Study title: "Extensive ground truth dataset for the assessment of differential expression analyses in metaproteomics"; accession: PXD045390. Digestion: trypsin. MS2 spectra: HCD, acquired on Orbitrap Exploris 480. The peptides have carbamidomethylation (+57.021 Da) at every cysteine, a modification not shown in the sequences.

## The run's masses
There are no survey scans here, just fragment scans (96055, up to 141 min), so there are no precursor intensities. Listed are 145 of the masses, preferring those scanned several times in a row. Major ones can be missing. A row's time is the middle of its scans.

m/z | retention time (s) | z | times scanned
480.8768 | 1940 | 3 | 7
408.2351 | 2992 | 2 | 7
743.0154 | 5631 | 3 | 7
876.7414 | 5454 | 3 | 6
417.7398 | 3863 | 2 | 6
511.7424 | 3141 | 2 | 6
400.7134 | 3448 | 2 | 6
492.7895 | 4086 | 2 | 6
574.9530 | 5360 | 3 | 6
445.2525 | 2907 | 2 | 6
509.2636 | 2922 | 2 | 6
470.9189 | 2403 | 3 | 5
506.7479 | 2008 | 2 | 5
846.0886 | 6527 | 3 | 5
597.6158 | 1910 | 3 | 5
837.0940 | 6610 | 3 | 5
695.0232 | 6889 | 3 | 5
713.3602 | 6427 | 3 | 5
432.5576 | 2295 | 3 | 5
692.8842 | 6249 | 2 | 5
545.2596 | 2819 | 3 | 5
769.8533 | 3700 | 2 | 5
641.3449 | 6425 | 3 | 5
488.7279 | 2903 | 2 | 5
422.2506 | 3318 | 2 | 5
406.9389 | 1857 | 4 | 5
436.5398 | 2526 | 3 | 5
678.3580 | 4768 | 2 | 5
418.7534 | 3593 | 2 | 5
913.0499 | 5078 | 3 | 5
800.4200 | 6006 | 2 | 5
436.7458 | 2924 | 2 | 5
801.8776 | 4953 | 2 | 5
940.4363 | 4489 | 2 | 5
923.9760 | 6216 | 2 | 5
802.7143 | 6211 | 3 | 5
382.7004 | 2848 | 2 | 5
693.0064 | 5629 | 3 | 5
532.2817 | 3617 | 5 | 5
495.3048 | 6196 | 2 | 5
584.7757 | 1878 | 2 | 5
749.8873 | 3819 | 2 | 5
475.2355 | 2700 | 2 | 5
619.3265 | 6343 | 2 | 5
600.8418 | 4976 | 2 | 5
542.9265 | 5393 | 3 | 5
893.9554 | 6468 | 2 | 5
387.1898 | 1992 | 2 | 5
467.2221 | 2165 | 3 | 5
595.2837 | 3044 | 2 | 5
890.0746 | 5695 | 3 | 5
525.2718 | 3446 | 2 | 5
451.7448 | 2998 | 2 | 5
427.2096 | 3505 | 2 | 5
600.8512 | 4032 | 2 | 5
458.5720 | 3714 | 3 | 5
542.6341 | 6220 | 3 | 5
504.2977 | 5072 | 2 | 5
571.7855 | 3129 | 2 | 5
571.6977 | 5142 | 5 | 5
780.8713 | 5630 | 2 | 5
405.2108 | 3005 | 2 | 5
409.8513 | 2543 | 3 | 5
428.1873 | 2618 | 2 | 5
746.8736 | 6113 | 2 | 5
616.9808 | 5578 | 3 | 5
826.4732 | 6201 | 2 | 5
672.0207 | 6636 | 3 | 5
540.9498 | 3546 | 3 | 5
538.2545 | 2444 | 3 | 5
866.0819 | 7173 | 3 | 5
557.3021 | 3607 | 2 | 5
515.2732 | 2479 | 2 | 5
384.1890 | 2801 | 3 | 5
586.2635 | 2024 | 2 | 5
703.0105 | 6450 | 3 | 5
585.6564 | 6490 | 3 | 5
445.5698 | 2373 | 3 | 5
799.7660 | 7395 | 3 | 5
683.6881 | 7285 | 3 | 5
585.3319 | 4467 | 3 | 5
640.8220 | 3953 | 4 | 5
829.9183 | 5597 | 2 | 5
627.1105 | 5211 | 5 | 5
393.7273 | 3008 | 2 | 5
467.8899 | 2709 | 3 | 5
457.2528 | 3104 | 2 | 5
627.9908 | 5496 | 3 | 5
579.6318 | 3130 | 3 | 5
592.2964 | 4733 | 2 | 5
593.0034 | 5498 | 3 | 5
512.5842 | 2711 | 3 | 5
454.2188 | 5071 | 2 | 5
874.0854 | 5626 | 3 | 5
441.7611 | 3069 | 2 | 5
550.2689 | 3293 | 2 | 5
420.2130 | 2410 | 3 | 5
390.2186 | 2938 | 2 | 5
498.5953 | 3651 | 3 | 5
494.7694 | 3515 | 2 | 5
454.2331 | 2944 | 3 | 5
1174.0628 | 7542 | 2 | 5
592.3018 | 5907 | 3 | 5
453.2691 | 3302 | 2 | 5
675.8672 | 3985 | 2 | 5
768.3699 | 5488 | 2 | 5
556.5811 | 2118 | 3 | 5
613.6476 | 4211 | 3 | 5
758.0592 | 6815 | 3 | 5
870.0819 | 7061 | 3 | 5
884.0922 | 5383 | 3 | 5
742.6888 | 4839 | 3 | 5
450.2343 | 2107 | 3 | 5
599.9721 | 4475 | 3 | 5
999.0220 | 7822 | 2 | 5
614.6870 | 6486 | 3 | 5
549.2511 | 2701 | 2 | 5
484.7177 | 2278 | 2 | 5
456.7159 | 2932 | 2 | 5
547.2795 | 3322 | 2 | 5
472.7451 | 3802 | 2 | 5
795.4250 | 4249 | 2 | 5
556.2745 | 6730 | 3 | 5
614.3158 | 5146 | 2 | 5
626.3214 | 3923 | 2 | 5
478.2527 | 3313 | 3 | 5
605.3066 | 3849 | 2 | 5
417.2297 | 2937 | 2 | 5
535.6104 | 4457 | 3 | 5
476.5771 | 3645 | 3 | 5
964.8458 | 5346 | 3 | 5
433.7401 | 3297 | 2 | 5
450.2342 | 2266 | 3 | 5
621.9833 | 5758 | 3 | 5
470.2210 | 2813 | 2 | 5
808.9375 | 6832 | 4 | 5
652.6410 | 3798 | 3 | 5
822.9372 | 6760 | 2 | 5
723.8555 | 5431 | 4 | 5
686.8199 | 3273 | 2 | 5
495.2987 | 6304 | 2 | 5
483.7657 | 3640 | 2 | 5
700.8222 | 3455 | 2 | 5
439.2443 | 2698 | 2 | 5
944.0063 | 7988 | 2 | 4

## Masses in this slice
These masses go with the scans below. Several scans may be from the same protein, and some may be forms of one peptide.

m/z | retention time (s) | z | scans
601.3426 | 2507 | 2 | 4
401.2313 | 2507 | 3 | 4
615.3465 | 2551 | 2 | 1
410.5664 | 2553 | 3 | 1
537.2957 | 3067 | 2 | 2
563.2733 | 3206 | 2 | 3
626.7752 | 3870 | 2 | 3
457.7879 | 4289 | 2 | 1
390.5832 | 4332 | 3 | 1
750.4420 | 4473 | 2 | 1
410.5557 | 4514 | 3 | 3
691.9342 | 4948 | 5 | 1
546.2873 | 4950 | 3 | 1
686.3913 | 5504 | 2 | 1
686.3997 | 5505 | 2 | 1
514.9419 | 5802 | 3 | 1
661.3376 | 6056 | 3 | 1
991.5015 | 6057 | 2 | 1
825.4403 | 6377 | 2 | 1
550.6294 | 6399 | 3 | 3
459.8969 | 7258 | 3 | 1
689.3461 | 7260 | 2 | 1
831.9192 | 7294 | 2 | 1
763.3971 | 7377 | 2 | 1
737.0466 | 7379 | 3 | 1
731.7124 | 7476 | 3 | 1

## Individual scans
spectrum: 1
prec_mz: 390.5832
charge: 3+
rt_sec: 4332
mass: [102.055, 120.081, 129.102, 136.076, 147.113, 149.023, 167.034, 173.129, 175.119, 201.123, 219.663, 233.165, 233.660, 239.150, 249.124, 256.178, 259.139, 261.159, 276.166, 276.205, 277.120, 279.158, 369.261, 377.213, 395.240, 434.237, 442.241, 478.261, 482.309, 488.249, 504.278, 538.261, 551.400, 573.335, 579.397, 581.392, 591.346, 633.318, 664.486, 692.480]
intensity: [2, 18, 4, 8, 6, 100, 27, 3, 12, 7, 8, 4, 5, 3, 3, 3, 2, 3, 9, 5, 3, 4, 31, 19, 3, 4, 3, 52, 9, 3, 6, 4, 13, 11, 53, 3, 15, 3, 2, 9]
Peak identities: 175.119: y(1); 276.166: y(2); 377.213: y(3); 478.261: y(4); 591.346: y(5); 256.178: b(2); 369.261: b(3); 233.660: b(4)^2+; 579.397: b(5); 692.480: b(6); 259.139: y(2)-NH3; 573.335: y(5)-H2O; 239.150: b(2)-NH3; 120.081: b(2)-NH3^2+; 551.400: a(5); 664.486: a(6)
Interpretation: VRLPLLTTTR (prob. 99%)

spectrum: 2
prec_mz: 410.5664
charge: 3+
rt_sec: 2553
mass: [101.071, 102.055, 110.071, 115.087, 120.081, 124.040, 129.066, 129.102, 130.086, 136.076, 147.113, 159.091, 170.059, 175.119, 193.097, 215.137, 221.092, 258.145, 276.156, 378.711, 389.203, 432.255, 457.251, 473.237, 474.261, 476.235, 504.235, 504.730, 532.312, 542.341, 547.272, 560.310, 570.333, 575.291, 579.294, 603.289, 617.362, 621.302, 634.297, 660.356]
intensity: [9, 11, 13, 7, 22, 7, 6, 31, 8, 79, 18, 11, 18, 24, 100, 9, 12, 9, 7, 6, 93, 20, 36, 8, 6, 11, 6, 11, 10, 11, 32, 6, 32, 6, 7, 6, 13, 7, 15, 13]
Peak identities: 147.113: y(1); 276.156: y(2); 476.235: y(4); 547.272: y(5); 660.356: y(6); 457.251: b(4); 570.333: b(5); 129.102: y(1)-H2O; 130.086: y(1)-NH3; 258.145: y(2)-H2O; 378.711: y(7)-NH3^2+; 542.341: a(5); 101.071: immonium Q; 102.055: immonium E
Interpretation: RATQLLAAEEK (prob. 99%)

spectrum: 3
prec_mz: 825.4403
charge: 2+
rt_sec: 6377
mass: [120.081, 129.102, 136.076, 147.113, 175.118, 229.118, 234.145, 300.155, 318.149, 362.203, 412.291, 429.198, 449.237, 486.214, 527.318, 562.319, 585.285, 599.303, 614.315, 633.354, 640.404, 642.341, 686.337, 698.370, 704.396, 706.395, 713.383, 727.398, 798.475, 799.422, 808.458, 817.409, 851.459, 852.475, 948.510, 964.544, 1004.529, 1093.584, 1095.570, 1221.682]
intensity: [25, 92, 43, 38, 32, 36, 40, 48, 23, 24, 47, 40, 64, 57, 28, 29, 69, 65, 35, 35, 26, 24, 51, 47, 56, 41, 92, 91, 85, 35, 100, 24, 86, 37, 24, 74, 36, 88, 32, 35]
Peak identities: 147.113: y(1); 234.145: y(2); 362.203: y(4); 449.237: y(5); 562.319: y(6); 633.354: y(7); 704.396: y(8); 851.459: y(9); 964.544: y(10); 1093.584: y(11); 1221.682: y(12); 229.118: b(2); 300.155: b(3); 429.198: b(4); 686.337: b(6); 799.422: b(7); 129.102: y(1)-H2O; 120.081: immonium F
Interpretation: LDAEKELFAAISGASK (prob. 99%)

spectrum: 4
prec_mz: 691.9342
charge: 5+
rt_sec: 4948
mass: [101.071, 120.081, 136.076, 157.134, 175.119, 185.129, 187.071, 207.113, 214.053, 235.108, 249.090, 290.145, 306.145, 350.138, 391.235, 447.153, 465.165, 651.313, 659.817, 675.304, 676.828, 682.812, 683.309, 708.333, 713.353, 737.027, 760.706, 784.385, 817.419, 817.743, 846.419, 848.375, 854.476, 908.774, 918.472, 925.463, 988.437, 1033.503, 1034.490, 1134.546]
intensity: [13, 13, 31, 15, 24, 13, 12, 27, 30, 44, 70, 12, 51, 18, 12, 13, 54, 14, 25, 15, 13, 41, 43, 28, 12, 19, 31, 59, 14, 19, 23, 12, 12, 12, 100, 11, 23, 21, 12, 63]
Peak identities: 175.119: y(1); 290.145: y(2); 676.828: y(12)^2+; 713.353: y(18)^3+; 737.027: y(19)^3+; 760.706: y(20)^3+; 784.385: y(21)^3+; 846.419: y(23)^3+; 235.108: b(2); 306.145: b(3); 848.375: b(8); 207.113: a(2); 101.071: immonium Q; 136.076: immonium Y
Interpretation: YAALQGEDASVAAALEDHYKPQGPSDRVPEDR (prob. 45%) / YAALQGEDASVAAAIEDHYKPQGPSDRVPEDR (prob. 45%)
The sequence fits with Ile and with Leu.
Another precursor seems to contribute: TM[Oxidation]TDPLGDM[Oxidation]LTR (2+, m/z 691.82): 249.090: b(2); 350.138: b(3); 465.165: b(4); 651.313: y(5); 675.304: b(6); 708.333: y(6); 918.472: y(8); 1033.503: y(9); 1134.546: y(10)

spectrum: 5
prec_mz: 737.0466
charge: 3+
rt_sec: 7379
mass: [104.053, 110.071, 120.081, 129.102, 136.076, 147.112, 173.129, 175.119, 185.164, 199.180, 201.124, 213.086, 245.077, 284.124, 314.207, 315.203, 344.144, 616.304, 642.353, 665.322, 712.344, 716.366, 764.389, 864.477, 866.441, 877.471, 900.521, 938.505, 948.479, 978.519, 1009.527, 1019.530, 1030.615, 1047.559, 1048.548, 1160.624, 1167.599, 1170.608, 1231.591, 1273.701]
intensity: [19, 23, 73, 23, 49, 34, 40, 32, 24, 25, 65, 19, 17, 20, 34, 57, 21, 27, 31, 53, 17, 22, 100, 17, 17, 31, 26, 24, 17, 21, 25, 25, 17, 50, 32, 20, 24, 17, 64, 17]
Peak identities: 175.119: y(1); 948.479: y(8); 1019.530: y(9); 1231.591: y(11); 616.304: y(11)^2+; 665.322: b(6); 764.389: b(7); 877.471: b(8); 978.519: b(9); 1167.599: y(11)-CH4SO; 284.124: int PDA; 314.207: int VLT; 344.144: int DDL; 104.053: immonium M; 110.071: immonium H
Interpretation: HDLIDAVLTPDADDLLM[Oxidation]VAR (prob. 90%)

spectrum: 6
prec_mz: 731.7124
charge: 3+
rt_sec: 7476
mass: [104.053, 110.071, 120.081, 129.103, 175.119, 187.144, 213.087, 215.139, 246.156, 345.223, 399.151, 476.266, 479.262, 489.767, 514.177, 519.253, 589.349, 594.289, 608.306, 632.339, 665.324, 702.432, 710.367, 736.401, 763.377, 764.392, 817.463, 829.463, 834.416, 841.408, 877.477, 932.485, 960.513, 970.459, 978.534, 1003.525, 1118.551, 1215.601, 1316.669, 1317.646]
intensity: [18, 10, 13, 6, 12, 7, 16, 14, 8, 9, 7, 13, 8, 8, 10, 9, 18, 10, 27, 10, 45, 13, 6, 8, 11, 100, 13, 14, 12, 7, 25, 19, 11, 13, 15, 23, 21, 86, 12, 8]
Compared with scan 5, this peptide measures about 16.00 Da lighter. Recurring here: scan 5's b(6), b(7), b(8), b(9) and y(1). Shifted by that mass, divided by the ion's charge: that scan's y(8) to 932.485, y(9) to 1003.525, y(11) to 1215.601, y(11)^2+ to 608.306.
Peak identities: 175.119: y(1); 246.156: y(2); 345.223: y(3); 476.266: y(4); 589.349: y(5); 702.432: y(6); 817.463: y(7); 932.485: y(8); 1003.525: y(9); 1118.551: y(10); 1215.601: y(11); 608.306: y(11)^2+; 479.262: b(4); 594.289: b(5); 665.324: b(6); 764.392: b(7); 877.477: b(8); 978.534: b(9); 489.767: b(9)^2+; 960.513: b(9)-H2O; 736.401: a(7); 187.144: int LT-CO; 213.087: int PD; 215.139: int LT; 399.151: int PDAD; 514.177: int PDADD; 104.053: immonium M; 110.071: immonium H
Interpretation: HDLIDAVLTPDADDLLMVAR (prob. 99%)

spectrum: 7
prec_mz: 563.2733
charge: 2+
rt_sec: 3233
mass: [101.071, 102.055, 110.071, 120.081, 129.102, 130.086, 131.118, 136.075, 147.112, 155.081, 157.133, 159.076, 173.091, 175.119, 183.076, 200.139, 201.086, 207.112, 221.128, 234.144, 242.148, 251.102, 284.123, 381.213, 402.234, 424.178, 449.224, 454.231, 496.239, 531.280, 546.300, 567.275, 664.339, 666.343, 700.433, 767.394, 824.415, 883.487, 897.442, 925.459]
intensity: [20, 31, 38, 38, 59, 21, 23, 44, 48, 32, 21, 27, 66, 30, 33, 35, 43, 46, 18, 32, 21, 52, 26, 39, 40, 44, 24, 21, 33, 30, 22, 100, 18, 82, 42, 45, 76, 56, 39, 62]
Peak identities: 147.112: y(1); 234.144: y(2); 381.213: y(3); 496.239: y(4); 567.275: y(5); 666.343: y(6); 767.394: y(7); 824.415: y(8); 925.459: y(9); 201.086: b(2); 129.102: y(1)-H2O; 130.086: y(1)-NH3; 454.231: y(9)-H2O^2+; 183.076: b(2)-H2O; 284.123: b(3)-H2O; 102.055: a(1); 173.091: a(2); 159.076: int TG; 120.081: immonium F
Interpretation: EATGTVADFSK (prob. 99%)

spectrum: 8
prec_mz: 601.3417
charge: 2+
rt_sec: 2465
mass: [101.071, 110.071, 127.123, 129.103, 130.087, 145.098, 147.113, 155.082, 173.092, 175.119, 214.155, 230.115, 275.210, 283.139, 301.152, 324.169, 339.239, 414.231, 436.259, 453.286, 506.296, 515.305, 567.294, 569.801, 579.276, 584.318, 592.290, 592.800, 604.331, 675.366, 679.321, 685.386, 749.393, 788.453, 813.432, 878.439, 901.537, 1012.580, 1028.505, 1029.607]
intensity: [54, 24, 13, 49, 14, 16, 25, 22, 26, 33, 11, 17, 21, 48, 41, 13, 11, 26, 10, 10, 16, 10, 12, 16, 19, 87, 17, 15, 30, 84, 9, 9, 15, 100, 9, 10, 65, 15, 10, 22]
Peak identities: 147.113: y(1); 275.210: y(2); 604.331: y(5); 675.366: y(6); 788.453: y(7); 901.537: y(8); 1029.607: y(9); 515.305: y(9)^2+; 173.092: b(2); 301.152: b(3); 414.231: b(4); 129.103: y(1)-H2O; 130.087: y(1)-NH3; 1012.580: y(9)-NH3; 506.296: y(9)-H2O^2+; 155.082: b(2)-H2O; 283.139: b(3)-H2O; 145.098: a(2); 230.115: int TQ; 101.071: immonium Q
Interpretation: ATQLLAAEEKK (prob. 99%)

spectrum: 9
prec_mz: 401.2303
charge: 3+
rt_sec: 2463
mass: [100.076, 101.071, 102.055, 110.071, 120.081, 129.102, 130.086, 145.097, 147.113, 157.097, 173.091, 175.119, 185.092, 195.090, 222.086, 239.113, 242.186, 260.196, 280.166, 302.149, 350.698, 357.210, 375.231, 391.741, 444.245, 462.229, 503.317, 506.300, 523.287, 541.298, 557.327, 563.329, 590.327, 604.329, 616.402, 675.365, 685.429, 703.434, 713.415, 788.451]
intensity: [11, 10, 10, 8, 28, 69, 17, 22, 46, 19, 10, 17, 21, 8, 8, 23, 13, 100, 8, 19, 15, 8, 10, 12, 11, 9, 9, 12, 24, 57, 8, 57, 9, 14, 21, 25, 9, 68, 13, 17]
The same neutral mass as scan 8, at another charge and at about the same time. Shared peaks include that scan's b(2), y(1), y(5), y(6) and y(7).
Peak identities: 147.113: y(1); 604.329: y(5); 675.365: y(6); 788.451: y(7); 173.091: b(2); 129.102: y(1)-H2O; 130.086: y(1)-NH3; 145.097: a(2); 101.071: immonium Q; 102.055: immonium E
Interpretation: ATQLLAAEEKK (prob. 99%)

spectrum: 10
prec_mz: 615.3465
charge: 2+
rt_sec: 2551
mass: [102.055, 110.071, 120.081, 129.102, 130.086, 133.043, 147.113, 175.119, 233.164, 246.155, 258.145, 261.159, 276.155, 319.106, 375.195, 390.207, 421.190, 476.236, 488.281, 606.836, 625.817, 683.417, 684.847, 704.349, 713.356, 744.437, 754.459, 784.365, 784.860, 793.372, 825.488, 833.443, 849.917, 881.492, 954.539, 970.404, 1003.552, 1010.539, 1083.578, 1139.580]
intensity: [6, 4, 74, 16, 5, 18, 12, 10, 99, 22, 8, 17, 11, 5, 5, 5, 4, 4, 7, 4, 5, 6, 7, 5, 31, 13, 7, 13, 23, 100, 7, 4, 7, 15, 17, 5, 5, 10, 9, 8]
Same neutral mass as scan 2, in a different charge state and at about the same time. The peaks in common include that scan's y(1), y(2) and y(4).
Peak identities: 147.113: y(1); 276.155: y(2); 476.236: y(4); 683.417: b(6); 754.459: b(7); 825.488: b(8); 954.539: b(9); 1083.578: b(10); 129.102: y(1)-H2O; 130.086: y(1)-NH3; 258.145: y(2)-H2O; 606.836: precursor-NH3^2+; 102.055: immonium E
Interpretation: RATQLLAAEEK (prob. 90%)
Another precursor seems to contribute: FICGTQEEHKQLEAR (3+, m/z 615.97): 175.119: y(1); 246.155: y(2); 261.159: b(2); 375.195: y(3); 421.190: b(3); 488.281: y(4); 744.437: y(6); 881.492: y(7); 1010.539: y(8); 1139.580: y(9)

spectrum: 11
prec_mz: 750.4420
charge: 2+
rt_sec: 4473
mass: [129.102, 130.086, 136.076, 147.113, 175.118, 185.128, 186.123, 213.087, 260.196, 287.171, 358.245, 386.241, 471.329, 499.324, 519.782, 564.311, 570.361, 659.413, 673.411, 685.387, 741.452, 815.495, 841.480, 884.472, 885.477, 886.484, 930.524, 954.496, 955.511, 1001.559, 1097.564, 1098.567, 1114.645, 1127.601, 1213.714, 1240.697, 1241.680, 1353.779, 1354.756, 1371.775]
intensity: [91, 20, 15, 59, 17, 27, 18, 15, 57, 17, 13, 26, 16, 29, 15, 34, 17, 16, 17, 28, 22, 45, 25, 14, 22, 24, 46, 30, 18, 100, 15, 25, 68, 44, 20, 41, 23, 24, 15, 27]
Peak identities: 147.113: y(1); 260.196: y(2); 659.413: y(6); 815.495: y(8); 930.524: y(9); 1001.559: y(10); 1114.645: y(11); 1213.714: y(12); 1371.775: y(14); 186.123: b(2); 287.171: b(3); 386.241: b(4); 499.324: b(5); 570.361: b(6); 685.387: b(7); 841.480: b(9); 1127.601: b(12); 564.311: b(12)^2+; 1240.697: b(13); 1353.779: b(14); 129.102: y(1)-H2O; 130.086: y(1)-NH3; 1354.756: y(14)-NH3; 519.782: b(11)-H2O^2+; 358.245: a(4); 471.329: a(5); 185.128: int IA
Interpretation: KGTVIADGVSQALLK (prob. 99%)

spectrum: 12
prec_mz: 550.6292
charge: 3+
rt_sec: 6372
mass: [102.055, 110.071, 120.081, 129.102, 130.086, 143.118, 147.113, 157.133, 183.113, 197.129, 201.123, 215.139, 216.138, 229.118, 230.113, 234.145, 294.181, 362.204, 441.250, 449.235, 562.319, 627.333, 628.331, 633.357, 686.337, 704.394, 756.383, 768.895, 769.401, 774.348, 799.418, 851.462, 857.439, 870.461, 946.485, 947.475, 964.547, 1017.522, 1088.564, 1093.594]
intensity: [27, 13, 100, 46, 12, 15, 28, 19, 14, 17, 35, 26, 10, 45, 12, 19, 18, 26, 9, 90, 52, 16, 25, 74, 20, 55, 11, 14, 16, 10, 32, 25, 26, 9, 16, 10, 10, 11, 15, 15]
Same neutral mass as scan 3, at another charge and at about the same time. Shared peaks include scan 3's y(4), y(5), y(6), y(7), y(8), y(9), y(10) and y(11).
Peak identities: 147.113: y(1); 234.145: y(2); 362.204: y(4); 449.235: y(5); 562.319: y(6); 633.357: y(7); 704.394: y(8); 851.462: y(9); 964.547: y(10); 1093.594: y(11); 768.895: y(15)^2+; 229.118: b(2); 686.337: b(6); 799.418: b(7); 946.485: b(8); 1017.522: b(9); 1088.564: b(10); 129.102: y(1)-H2O; 130.086: y(1)-NH3; 201.123: a(2); 102.055: immonium E; 120.081: immonium F; 769.401: y(15)^2+ M+1
Interpretation: LDAEKELFAAISGASK (prob. 99%)

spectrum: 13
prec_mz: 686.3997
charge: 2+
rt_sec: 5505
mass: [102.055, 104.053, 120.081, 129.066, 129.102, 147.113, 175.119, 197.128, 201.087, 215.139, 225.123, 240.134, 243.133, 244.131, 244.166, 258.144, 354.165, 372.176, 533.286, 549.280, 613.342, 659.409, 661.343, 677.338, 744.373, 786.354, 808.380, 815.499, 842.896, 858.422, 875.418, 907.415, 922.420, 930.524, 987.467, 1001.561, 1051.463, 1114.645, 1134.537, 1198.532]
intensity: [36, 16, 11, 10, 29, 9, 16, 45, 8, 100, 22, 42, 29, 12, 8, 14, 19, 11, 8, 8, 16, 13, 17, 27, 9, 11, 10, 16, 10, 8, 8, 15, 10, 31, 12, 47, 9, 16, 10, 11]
Relative to scan 11, the neutral mass is about 128.08 Da lighter. The peaks in common include that scan's y(1), y(6), y(8), y(9), y(10) and y(11).
Peak identities: 147.113: y(1); 659.409: y(6); 815.499: y(8); 930.524: y(9); 1001.561: y(10); 1114.645: y(11); 258.144: b(3); 129.102: y(1)-H2O; 240.134: b(3)-H2O
Interpretation: GTVIADGVSQALLK (prob. 90%)
Another precursor seems to contribute: EIELEDKFENMGAQM[Oxidation]VR (3+, m/z 685.65): 175.119: y(1); 243.133: b(2); 372.176: b(3); 549.280: y(4); 677.338: y(6); 808.380: y(7); 922.420: y(8); 1051.463: y(9); 1198.532: y(10)

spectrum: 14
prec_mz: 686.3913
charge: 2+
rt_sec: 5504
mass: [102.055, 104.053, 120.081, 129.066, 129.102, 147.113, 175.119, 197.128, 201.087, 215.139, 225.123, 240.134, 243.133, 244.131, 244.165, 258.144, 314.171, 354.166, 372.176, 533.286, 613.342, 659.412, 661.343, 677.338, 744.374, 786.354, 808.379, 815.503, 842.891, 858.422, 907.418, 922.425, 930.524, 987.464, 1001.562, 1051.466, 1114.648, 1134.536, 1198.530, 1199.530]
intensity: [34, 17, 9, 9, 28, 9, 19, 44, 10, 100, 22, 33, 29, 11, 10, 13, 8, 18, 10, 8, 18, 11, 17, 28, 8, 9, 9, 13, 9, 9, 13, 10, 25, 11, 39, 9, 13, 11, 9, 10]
Same precursor as scan 13 and at about the same time. The peaks in common include that scan's b(3), y(1), y(6), y(8), y(9), y(10) and y(11).
Peak identities: 147.113: y(1); 659.412: y(6); 815.503: y(8); 930.524: y(9); 1001.562: y(10); 1114.648: y(11); 258.144: b(3); 129.102: y(1)-H2O; 240.134: b(3)-H2O; 244.131: int GVS
Interpretation: GTVIADGVSQALLK (prob. 90%)
Another precursor seems to contribute: EIELEDKFENMGAQM[Oxidation]VR (3+, m/z 685.65): 175.119: y(1); 243.133: b(2); 372.176: b(3); 677.338: y(6); 808.379: y(7); 922.425: y(8); 1051.466: y(9); 1198.530: y(10)

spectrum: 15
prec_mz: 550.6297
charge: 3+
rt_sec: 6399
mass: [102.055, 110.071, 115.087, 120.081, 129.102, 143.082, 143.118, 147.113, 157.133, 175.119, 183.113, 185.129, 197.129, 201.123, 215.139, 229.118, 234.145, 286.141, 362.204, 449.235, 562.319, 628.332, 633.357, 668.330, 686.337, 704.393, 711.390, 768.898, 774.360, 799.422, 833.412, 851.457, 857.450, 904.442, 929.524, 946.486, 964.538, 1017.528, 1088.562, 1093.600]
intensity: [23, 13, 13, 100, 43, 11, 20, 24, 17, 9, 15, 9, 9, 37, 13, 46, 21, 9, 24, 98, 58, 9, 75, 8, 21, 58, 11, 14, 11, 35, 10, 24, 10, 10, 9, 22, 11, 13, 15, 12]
The same neutral mass as scan 3, at another charge and at about the same time. Shared peaks include that scan's y(4), y(5), y(6), y(7), y(8), y(9), y(10) and y(11).
Peak identities: 147.113: y(1); 234.145: y(2); 362.204: y(4); 449.235: y(5); 562.319: y(6); 633.357: y(7); 704.393: y(8); 851.457: y(9); 964.538: y(10); 1093.600: y(11); 711.390: y(14)^2+; 768.898: y(15)^2+; 229.118: b(2); 686.337: b(6); 799.422: b(7); 946.486: b(8); 1017.528: b(9); 1088.562: b(10); 129.102: y(1)-H2O; 668.330: b(6)-H2O; 201.123: a(2); 115.087: int AA-CO; 143.082: int AA; 157.133: int AI-CO; 185.129: int AI; 102.055: immonium E; 120.081: immonium F
Interpretation: LDAEKELFAAISGASK (prob. 99%)

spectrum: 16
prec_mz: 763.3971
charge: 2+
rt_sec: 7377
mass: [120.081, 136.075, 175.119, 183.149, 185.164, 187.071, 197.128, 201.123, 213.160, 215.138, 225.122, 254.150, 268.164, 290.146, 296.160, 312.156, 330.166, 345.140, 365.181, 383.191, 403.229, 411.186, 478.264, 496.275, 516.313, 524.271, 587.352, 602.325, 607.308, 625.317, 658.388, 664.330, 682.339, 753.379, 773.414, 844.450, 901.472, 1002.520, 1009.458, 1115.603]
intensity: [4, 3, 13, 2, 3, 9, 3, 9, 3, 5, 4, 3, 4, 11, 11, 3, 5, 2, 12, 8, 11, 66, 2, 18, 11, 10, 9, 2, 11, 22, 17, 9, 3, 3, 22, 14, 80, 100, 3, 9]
Peak identities: 175.119: y(1); 290.146: y(2); 403.229: y(3); 516.313: y(4); 587.352: y(5); 658.388: y(6); 773.414: y(7); 844.450: y(8); 901.472: y(9); 1002.520: y(10); 1115.603: y(11); 225.122: b(2); 296.160: b(3); 411.186: b(4); 524.271: b(5); 625.317: b(6); 682.339: b(7); 753.379: b(8); 607.308: b(6)-H2O; 664.330: b(7)-H2O; 197.128: a(2); 268.164: a(3); 383.191: a(4); 496.275: a(5); 187.071: int AD; 215.138: int IT; 312.156: int DIT-H2O; 330.166: int DIT; 345.140: int TGAD
Interpretation: [Gln->pyro-Glu]-QLADITGADAALIDR (prob. 99%)

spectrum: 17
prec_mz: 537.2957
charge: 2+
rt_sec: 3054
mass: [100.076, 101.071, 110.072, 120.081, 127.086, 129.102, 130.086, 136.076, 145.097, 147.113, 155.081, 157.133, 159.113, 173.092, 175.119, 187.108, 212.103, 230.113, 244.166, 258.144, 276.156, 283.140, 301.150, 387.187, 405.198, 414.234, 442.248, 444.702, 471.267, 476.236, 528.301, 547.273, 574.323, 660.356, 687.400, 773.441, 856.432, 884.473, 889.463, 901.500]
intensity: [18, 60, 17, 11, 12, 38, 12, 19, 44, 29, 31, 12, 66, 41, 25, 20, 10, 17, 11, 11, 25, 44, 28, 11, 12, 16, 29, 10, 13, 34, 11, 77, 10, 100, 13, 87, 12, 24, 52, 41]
Compared with scan 8, this peptide measures about 128.09 Da lighter. Shared peaks include that scan's b(2), b(3), b(4) and y(1). Moved by the same mass: that scan's y(5) to 476.236 (y(4) here), y(6) to 547.273 (y(5) here), y(7) to 660.356 (y(6) here), y(8) to 773.441 (y(7) here), y(9) to 901.500 (y(8) here).
Peak identities: 147.113: y(1); 276.156: y(2); 405.198: y(3); 476.236: y(4); 547.273: y(5); 660.356: y(6); 773.441: y(7); 901.500: y(8); 173.092: b(2); 301.150: b(3); 414.234: b(4); 129.102: y(1)-H2O; 130.086: y(1)-NH3; 258.144: y(2)-H2O; 387.187: y(3)-H2O; 884.473: y(8)-NH3; 442.248: y(8)-H2O^2+; 155.081: b(2)-H2O; 283.140: b(3)-H2O; 145.097: a(2); 212.103: int TQ-H2O; 230.113: int TQ; 101.071: immonium Q
Interpretation: ATQLLAAEEK (prob. 99%)

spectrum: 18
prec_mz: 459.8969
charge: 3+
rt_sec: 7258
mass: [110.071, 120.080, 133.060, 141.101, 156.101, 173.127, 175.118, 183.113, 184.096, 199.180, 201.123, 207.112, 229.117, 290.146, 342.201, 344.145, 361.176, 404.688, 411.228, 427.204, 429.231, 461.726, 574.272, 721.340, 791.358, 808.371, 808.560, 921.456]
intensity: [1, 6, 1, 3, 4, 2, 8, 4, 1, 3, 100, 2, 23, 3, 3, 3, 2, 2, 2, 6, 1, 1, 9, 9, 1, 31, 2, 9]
Peak identities: 175.118: y(1); 290.146: y(2); 427.204: y(3); 574.272: y(4); 721.340: y(5); 361.176: y(5)^2+; 808.371: y(6); 404.688: y(6)^2+; 921.456: y(7); 229.117: b(2); 344.145: b(3); 201.123: a(2); 342.201: int IDL; 429.231: int DLLS; 110.071: immonium H; 120.080: immonium F
Interpretation: DIDLLSFFHDR (prob. 99%)

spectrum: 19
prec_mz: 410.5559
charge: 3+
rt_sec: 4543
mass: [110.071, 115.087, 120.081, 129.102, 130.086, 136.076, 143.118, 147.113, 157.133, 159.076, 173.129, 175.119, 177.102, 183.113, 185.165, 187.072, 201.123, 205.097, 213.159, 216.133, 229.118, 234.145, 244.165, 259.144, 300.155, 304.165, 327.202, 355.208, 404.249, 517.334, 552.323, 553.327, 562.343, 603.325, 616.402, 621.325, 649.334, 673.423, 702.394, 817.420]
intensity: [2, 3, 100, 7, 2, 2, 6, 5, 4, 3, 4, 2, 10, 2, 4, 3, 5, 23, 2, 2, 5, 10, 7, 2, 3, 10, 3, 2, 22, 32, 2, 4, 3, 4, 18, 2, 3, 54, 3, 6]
Peak identities: 147.113: y(1); 355.208: y(3); 603.325: y(5); 702.394: y(6); 817.420: y(7); 229.118: b(2); 300.155: b(3); 129.102: y(1)-H2O; 130.086: y(1)-NH3; 201.123: a(2); 110.071: immonium H; 120.081: immonium F
Interpretation: LDALDVTFHAK (prob. 99%)
Another precursor seems to contribute: FGVIGLSK (2+, m/z 410.75): 205.097: b(2); 234.145: y(2); 304.165: b(3); 404.249: y(4); 517.334: y(5); 616.402: y(6); 673.423: y(7)

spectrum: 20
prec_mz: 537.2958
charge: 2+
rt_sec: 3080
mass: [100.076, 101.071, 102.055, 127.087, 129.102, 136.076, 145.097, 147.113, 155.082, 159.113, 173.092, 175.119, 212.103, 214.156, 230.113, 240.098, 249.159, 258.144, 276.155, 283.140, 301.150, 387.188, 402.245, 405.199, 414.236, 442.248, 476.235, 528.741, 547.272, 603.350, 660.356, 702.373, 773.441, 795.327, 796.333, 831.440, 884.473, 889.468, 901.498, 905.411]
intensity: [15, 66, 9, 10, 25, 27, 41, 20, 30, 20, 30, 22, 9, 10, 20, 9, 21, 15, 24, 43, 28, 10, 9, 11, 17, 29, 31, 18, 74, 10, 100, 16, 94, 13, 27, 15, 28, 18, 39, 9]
The same precursor as scan 17 and at about the same time. Recurring here: scan 17's y(1), y(2), y(3), y(4), y(5), y(6), y(7) and y(8).
Peak identities: 147.113: y(1); 276.155: y(2); 405.199: y(3); 476.235: y(4); 547.272: y(5); 660.356: y(6); 773.441: y(7); 901.498: y(8); 173.092: b(2); 301.150: b(3); 414.236: b(4); 129.102: y(1)-H2O; 258.144: y(2)-H2O; 387.188: y(3)-H2O; 884.473: y(8)-NH3; 442.248: y(8)-H2O^2+; 155.082: b(2)-H2O; 283.140: b(3)-H2O; 145.097: a(2); 212.103: int TQ-H2O; 230.113: int TQ; 101.071: immonium Q; 102.055: immonium E
Interpretation: ATQLLAAEEK (prob. 99%)

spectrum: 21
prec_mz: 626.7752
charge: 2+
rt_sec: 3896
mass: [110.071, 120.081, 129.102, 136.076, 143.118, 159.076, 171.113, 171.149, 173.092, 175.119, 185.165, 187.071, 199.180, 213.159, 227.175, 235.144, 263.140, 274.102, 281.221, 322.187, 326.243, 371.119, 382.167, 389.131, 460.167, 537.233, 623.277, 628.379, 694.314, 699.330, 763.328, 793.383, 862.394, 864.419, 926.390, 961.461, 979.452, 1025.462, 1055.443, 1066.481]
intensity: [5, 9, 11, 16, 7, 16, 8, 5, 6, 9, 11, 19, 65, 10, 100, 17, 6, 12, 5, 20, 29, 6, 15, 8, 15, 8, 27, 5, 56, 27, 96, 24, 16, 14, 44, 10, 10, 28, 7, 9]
Peak identities: 175.119: y(1); 322.187: y(2); 623.277: y(5); 694.314: y(6); 793.383: y(7); 864.419: y(8); 979.452: y(9); 1066.481: y(10); 187.071: b(2); 274.102: b(3); 389.131: b(4); 460.167: b(5); 371.119: b(4)-H2O; 159.076: a(2); 120.081: immonium F
Interpretation: DASDAVAGEDFR (prob. 99%)
Another precursor seems to contribute: LLVYPENM[Oxidation]EK (2+, m/z 626.32): 227.175: b(2); 326.243: b(3); 537.233: y(4); 763.328: y(6); 926.390: y(7); 1025.462: y(8)

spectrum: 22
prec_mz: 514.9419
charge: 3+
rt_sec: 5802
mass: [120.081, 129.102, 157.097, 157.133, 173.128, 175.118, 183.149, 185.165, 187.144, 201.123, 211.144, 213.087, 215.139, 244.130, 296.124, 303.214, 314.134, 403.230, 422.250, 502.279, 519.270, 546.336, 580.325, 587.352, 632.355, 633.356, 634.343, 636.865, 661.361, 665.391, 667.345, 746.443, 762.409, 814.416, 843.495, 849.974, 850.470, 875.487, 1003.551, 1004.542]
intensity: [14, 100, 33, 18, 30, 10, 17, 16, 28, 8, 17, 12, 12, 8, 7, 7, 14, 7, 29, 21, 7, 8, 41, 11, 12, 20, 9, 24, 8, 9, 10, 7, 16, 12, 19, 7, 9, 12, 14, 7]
Compared with scan 16, this peptide measures about 17.02 Da heavier. Recurring here: scan 16's y(1), y(3) and y(5).
Peak identities: 175.118: y(1); 403.230: y(3); 587.352: y(5)
Interpretation: QLADITGADAALIDR (prob. 60%)

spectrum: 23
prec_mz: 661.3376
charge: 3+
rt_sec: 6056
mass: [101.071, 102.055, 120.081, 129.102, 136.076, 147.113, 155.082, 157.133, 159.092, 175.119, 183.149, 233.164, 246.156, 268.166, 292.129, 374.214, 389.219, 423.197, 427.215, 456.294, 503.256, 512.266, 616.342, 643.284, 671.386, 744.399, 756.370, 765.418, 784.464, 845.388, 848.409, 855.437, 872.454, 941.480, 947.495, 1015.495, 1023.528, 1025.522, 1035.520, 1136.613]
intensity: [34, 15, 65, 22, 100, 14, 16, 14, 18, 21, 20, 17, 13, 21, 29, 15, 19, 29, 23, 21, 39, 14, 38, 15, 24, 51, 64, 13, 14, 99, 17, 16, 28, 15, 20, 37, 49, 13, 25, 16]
Peak identities: 175.119: y(1); 246.156: y(2); 374.214: y(3); 503.256: y(4); 616.342: y(5); 744.399: y(6); 872.454: y(7); 1035.520: y(8); 389.219: b(3); 848.409: b(8); 855.437: y(7)-NH3; 233.164: a(2); 101.071: immonium Q; 102.055: immonium E; 120.081: immonium F; 136.076: immonium Y
Interpretation: LFQVSSEGVYQQLEQAR (prob. 99%)
Another precursor seems to contribute: SGFASPVKDFYLTNPIAR (3+, m/z 661.68): 292.129: b(3); 456.294: y(4); 671.386: y(6); 784.464: y(7)

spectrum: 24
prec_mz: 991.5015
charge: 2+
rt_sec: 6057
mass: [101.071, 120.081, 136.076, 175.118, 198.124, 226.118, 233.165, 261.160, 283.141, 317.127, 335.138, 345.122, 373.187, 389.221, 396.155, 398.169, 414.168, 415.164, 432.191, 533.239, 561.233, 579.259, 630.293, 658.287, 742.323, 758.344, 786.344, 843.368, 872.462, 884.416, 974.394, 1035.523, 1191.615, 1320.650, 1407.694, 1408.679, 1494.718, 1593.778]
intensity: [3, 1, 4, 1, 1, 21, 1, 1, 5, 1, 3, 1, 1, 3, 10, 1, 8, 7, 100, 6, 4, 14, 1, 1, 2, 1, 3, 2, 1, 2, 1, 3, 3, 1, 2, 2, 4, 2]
The same neutral mass as scan 23, in a different charge state and at about the same time. The peaks in common include that scan's b(3), y(1), y(7) and y(8).
Peak identities: 175.118: y(1); 872.462: y(7); 1035.523: y(8); 1191.615: y(10); 1320.650: y(11); 1407.694: y(12); 1494.718: y(13); 1593.778: y(14); 261.160: b(2); 389.221: b(3); 233.165: a(2); 101.071: immonium Q; 120.081: immonium F; 136.076: immonium Y
Interpretation: LFQVSSEGVYQQLEQAR (prob. 90%)

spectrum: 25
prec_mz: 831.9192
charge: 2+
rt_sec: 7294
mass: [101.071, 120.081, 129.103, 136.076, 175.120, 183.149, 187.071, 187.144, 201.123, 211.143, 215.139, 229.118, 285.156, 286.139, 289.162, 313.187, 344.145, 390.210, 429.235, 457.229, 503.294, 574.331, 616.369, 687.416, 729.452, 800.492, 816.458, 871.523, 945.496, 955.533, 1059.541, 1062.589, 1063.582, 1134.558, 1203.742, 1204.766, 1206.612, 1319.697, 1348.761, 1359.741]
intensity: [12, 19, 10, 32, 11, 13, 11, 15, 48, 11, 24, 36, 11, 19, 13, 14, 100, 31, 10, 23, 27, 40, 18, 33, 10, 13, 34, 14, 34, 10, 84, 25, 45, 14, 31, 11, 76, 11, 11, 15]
Peak identities: 175.120: y(1); 289.162: y(2); 390.210: y(3); 503.294: y(4); 574.331: y(5); 687.416: y(6); 816.458: y(7); 945.496: y(8); 1059.541: y(9); 1206.612: y(10); 1319.697: y(11); 229.118: b(2); 344.145: b(3); 457.229: b(4); 201.123: a(2); 429.235: a(4); 187.144: int LT-CO; 215.139: int LT; 120.081: immonium F
Interpretation: DLDLFNEELALTNR (prob. 99%)
Another precursor seems to contribute: EGVIGATSQQYPLM[Oxidation]MAALGVEAIK (3+, m/z 831.76): 187.071: b(2); 286.139: b(3); 616.369: y(6); 729.452: y(7); 800.492: y(8); 871.523: y(9); 1359.741: y(13)

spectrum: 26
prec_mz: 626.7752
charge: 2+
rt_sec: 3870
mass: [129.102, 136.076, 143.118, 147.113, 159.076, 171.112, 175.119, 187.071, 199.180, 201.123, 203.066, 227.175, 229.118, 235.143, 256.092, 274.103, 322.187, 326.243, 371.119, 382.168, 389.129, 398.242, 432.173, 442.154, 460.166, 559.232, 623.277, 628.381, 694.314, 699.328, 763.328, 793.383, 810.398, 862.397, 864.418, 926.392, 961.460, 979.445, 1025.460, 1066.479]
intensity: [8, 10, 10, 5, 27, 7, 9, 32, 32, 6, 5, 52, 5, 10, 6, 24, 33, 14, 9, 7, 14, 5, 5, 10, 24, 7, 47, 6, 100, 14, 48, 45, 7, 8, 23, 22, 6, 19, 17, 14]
The same precursor as scan 21 and at about the same time. Shared peaks include that scan's y(1), y(2), y(5), y(6), y(7), y(8), y(9) and y(10).
Peak identities: 175.119: y(1); 322.187: y(2); 623.277: y(5); 694.314: y(6); 793.383: y(7); 864.418: y(8); 979.445: y(9); 1066.479: y(10); 187.071: b(2); 274.103: b(3); 389.129: b(4); 460.166: b(5); 559.232: b(6); 256.092: b(3)-H2O; 371.119: b(4)-H2O; 442.154: b(5)-H2O; 159.076: a(2); 432.173: a(5); 143.118: int AV-CO; 171.112: int AV; 203.066: int SD
Interpretation: DASDAVAGEDFR (prob. 99%)
Another precursor seems to contribute: LLVYPENM[Oxidation]EK (2+, m/z 626.32): 147.113: y(1); 227.175: b(2); 326.243: b(3); 763.328: y(6); 926.392: y(7); 1025.460: y(8)

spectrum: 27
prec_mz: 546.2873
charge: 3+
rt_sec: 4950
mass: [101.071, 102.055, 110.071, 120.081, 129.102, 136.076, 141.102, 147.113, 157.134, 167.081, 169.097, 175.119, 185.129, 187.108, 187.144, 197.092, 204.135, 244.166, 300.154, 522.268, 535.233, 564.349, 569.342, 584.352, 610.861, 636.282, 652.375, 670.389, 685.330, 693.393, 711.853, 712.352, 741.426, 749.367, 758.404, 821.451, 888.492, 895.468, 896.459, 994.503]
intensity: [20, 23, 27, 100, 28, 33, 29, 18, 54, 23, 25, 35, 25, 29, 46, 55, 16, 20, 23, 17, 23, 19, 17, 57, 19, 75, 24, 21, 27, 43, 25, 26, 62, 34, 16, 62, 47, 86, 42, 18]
Peak identities: 147.113: y(1); 204.135: y(2); 535.233: y(5); 636.282: y(6); 749.367: y(7); 569.342: b(5); 670.389: b(6); 741.426: b(7); 888.492: b(8); 129.102: y(1)-H2O; 187.108: y(2)-NH3; 120.081: b(2)-NH3^2+; 652.375: b(6)-H2O; 300.154: int VEA; 102.055: immonium E
Interpretation: RVEALTAFITSEDGK (prob. 99%)

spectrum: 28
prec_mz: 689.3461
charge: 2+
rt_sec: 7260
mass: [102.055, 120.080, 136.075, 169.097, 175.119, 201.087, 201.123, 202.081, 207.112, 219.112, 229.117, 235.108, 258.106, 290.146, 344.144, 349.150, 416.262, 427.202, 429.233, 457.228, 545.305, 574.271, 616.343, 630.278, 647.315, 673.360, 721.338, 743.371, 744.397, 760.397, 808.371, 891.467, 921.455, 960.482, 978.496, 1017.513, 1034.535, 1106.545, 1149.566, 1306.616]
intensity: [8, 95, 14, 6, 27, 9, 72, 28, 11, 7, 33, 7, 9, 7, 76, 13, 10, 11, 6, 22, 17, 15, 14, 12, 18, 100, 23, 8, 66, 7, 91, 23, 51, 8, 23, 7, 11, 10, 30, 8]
Same neutral mass as scan 18, in a different charge state and at about the same time. The peaks in common include that scan's b(3), y(1), y(2), y(3), y(4), y(5), y(6) and y(7).
Peak identities: 175.119: y(1); 290.146: y(2); 427.202: y(3); 574.271: y(4); 721.338: y(5); 808.371: y(6); 921.455: y(7); 1034.535: y(8); 1149.566: y(9); 229.117: b(2); 344.144: b(3); 457.228: b(4); 1017.513: y(8)-NH3; 201.123: a(2); 429.233: a(4); 207.112: int SF-CO; 235.108: int SF; 120.080: immonium F
Interpretation: DIDLLSFFHDR (prob. 99%)

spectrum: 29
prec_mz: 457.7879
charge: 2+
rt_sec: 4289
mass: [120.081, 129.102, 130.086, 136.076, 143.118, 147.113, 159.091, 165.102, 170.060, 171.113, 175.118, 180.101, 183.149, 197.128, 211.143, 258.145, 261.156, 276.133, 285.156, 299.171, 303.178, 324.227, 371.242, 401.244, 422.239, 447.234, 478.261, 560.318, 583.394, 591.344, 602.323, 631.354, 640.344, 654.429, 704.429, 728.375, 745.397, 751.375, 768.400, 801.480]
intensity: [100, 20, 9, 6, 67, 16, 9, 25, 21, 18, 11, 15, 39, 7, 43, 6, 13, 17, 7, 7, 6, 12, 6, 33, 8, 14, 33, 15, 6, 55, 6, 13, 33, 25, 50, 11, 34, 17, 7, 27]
Relative to scan 1, the neutral mass is about 255.17 Da lighter. Shared peaks include scan 1's y(1), y(4) and y(5). Shifted by that mass: scan 1's b(5) to 324.227 (b(3) here).
Peak identities: 175.118: y(1); 478.261: y(4); 591.344: y(5); 704.429: y(6); 801.480: y(7); 401.244: y(7)^2+; 211.143: b(2); 324.227: b(3); 183.149: a(2)
Interpretation: LPLLTTTR (prob. 99%)
Another precursor seems to contribute: GLNALWNK (2+, m/z 458.26): 147.113: y(1); 171.113: b(2); 261.156: y(2); 285.156: b(3); 447.234: y(3); 560.318: y(4); 631.354: y(5); 745.397: y(6)

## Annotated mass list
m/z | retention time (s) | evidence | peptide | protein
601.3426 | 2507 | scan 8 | ATQLLAAEEKK | glyS
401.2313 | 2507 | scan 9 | ATQLLAAEEKK | glyS
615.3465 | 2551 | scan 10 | RATQLLAAEEK | glyS
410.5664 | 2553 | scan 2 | RATQLLAAEEK | glyS
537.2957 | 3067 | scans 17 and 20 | ATQLLAAEEK | glyS
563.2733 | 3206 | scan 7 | EATGTVADFSK | glyS
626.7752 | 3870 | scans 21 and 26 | DASDAVAGEDFR | glyS
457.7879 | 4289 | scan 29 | LPLLTTTR | glyS
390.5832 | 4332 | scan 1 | VRLPLLTTTR | glyS
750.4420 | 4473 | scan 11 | KGTVIADGVSQALLK | glyS
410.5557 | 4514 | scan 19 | LDALDVTFHAK | glyS
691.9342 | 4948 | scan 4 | YAALQGEDASVAAALEDHYKPQGPSDRVPEDR (I or L uncertain) | glyS
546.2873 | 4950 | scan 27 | RVEALTAFITSEDGK | glyS
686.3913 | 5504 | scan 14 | GTVIADGVSQALLK | glyS
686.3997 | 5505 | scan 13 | GTVIADGVSQALLK | glyS
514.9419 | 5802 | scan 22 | QLADITGADAALIDR (uncertain) | glyS, if the peptide is right
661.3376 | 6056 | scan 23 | LFQVSSEGVYQQLEQAR | Exo/endo phosphatase (Q1MEE8)
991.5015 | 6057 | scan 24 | LFQVSSEGVYQQLEQAR | Exo/endo phosphatase (Q1MEE8)
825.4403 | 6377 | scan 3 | LDAEKELFAAISGASK | glyS
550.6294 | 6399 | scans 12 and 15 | LDAEKELFAAISGASK | glyS
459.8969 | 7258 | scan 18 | DIDLLSFFHDR | glyS
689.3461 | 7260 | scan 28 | DIDLLSFFHDR | glyS
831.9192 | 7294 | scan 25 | DLDLFNEELALTNR | Exo/endo phosphatase (Q1MEE8)
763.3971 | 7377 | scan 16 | [Gln->pyro-Glu]-QLADITGADAALIDR | glyS
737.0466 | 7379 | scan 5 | HDLIDAVLTPDADDLLM[Oxidation]VAR | glyS
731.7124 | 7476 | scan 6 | HDLIDAVLTPDADDLLMVAR | glyS

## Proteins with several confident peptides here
- Scans 1, 2, 3, 4, 5, 6, 7, 8, 9, 10, 11, 12, 13, 14, 15, 16, 17, 18, 19, 20, 21, 26, 27, 28 and 29: 16 peptides of Glycine--tRNA ligase beta subunit (glyS, Q1MKQ6, Rhizobium johnstonii). These scans cover residues 373-383, 400-414, 442-473, 522-542, 554-588, 596-649 and 691-701 of its 704 residues. Scan 22 may belong here too.
- Scans 23, 24 and 25: 2 peptides of Exo/endo phosphatase (RL3191, Q1MEE8, Rhizobium johnstonii). These scans cover residues 34-50 and 146-159 of its 369 residues.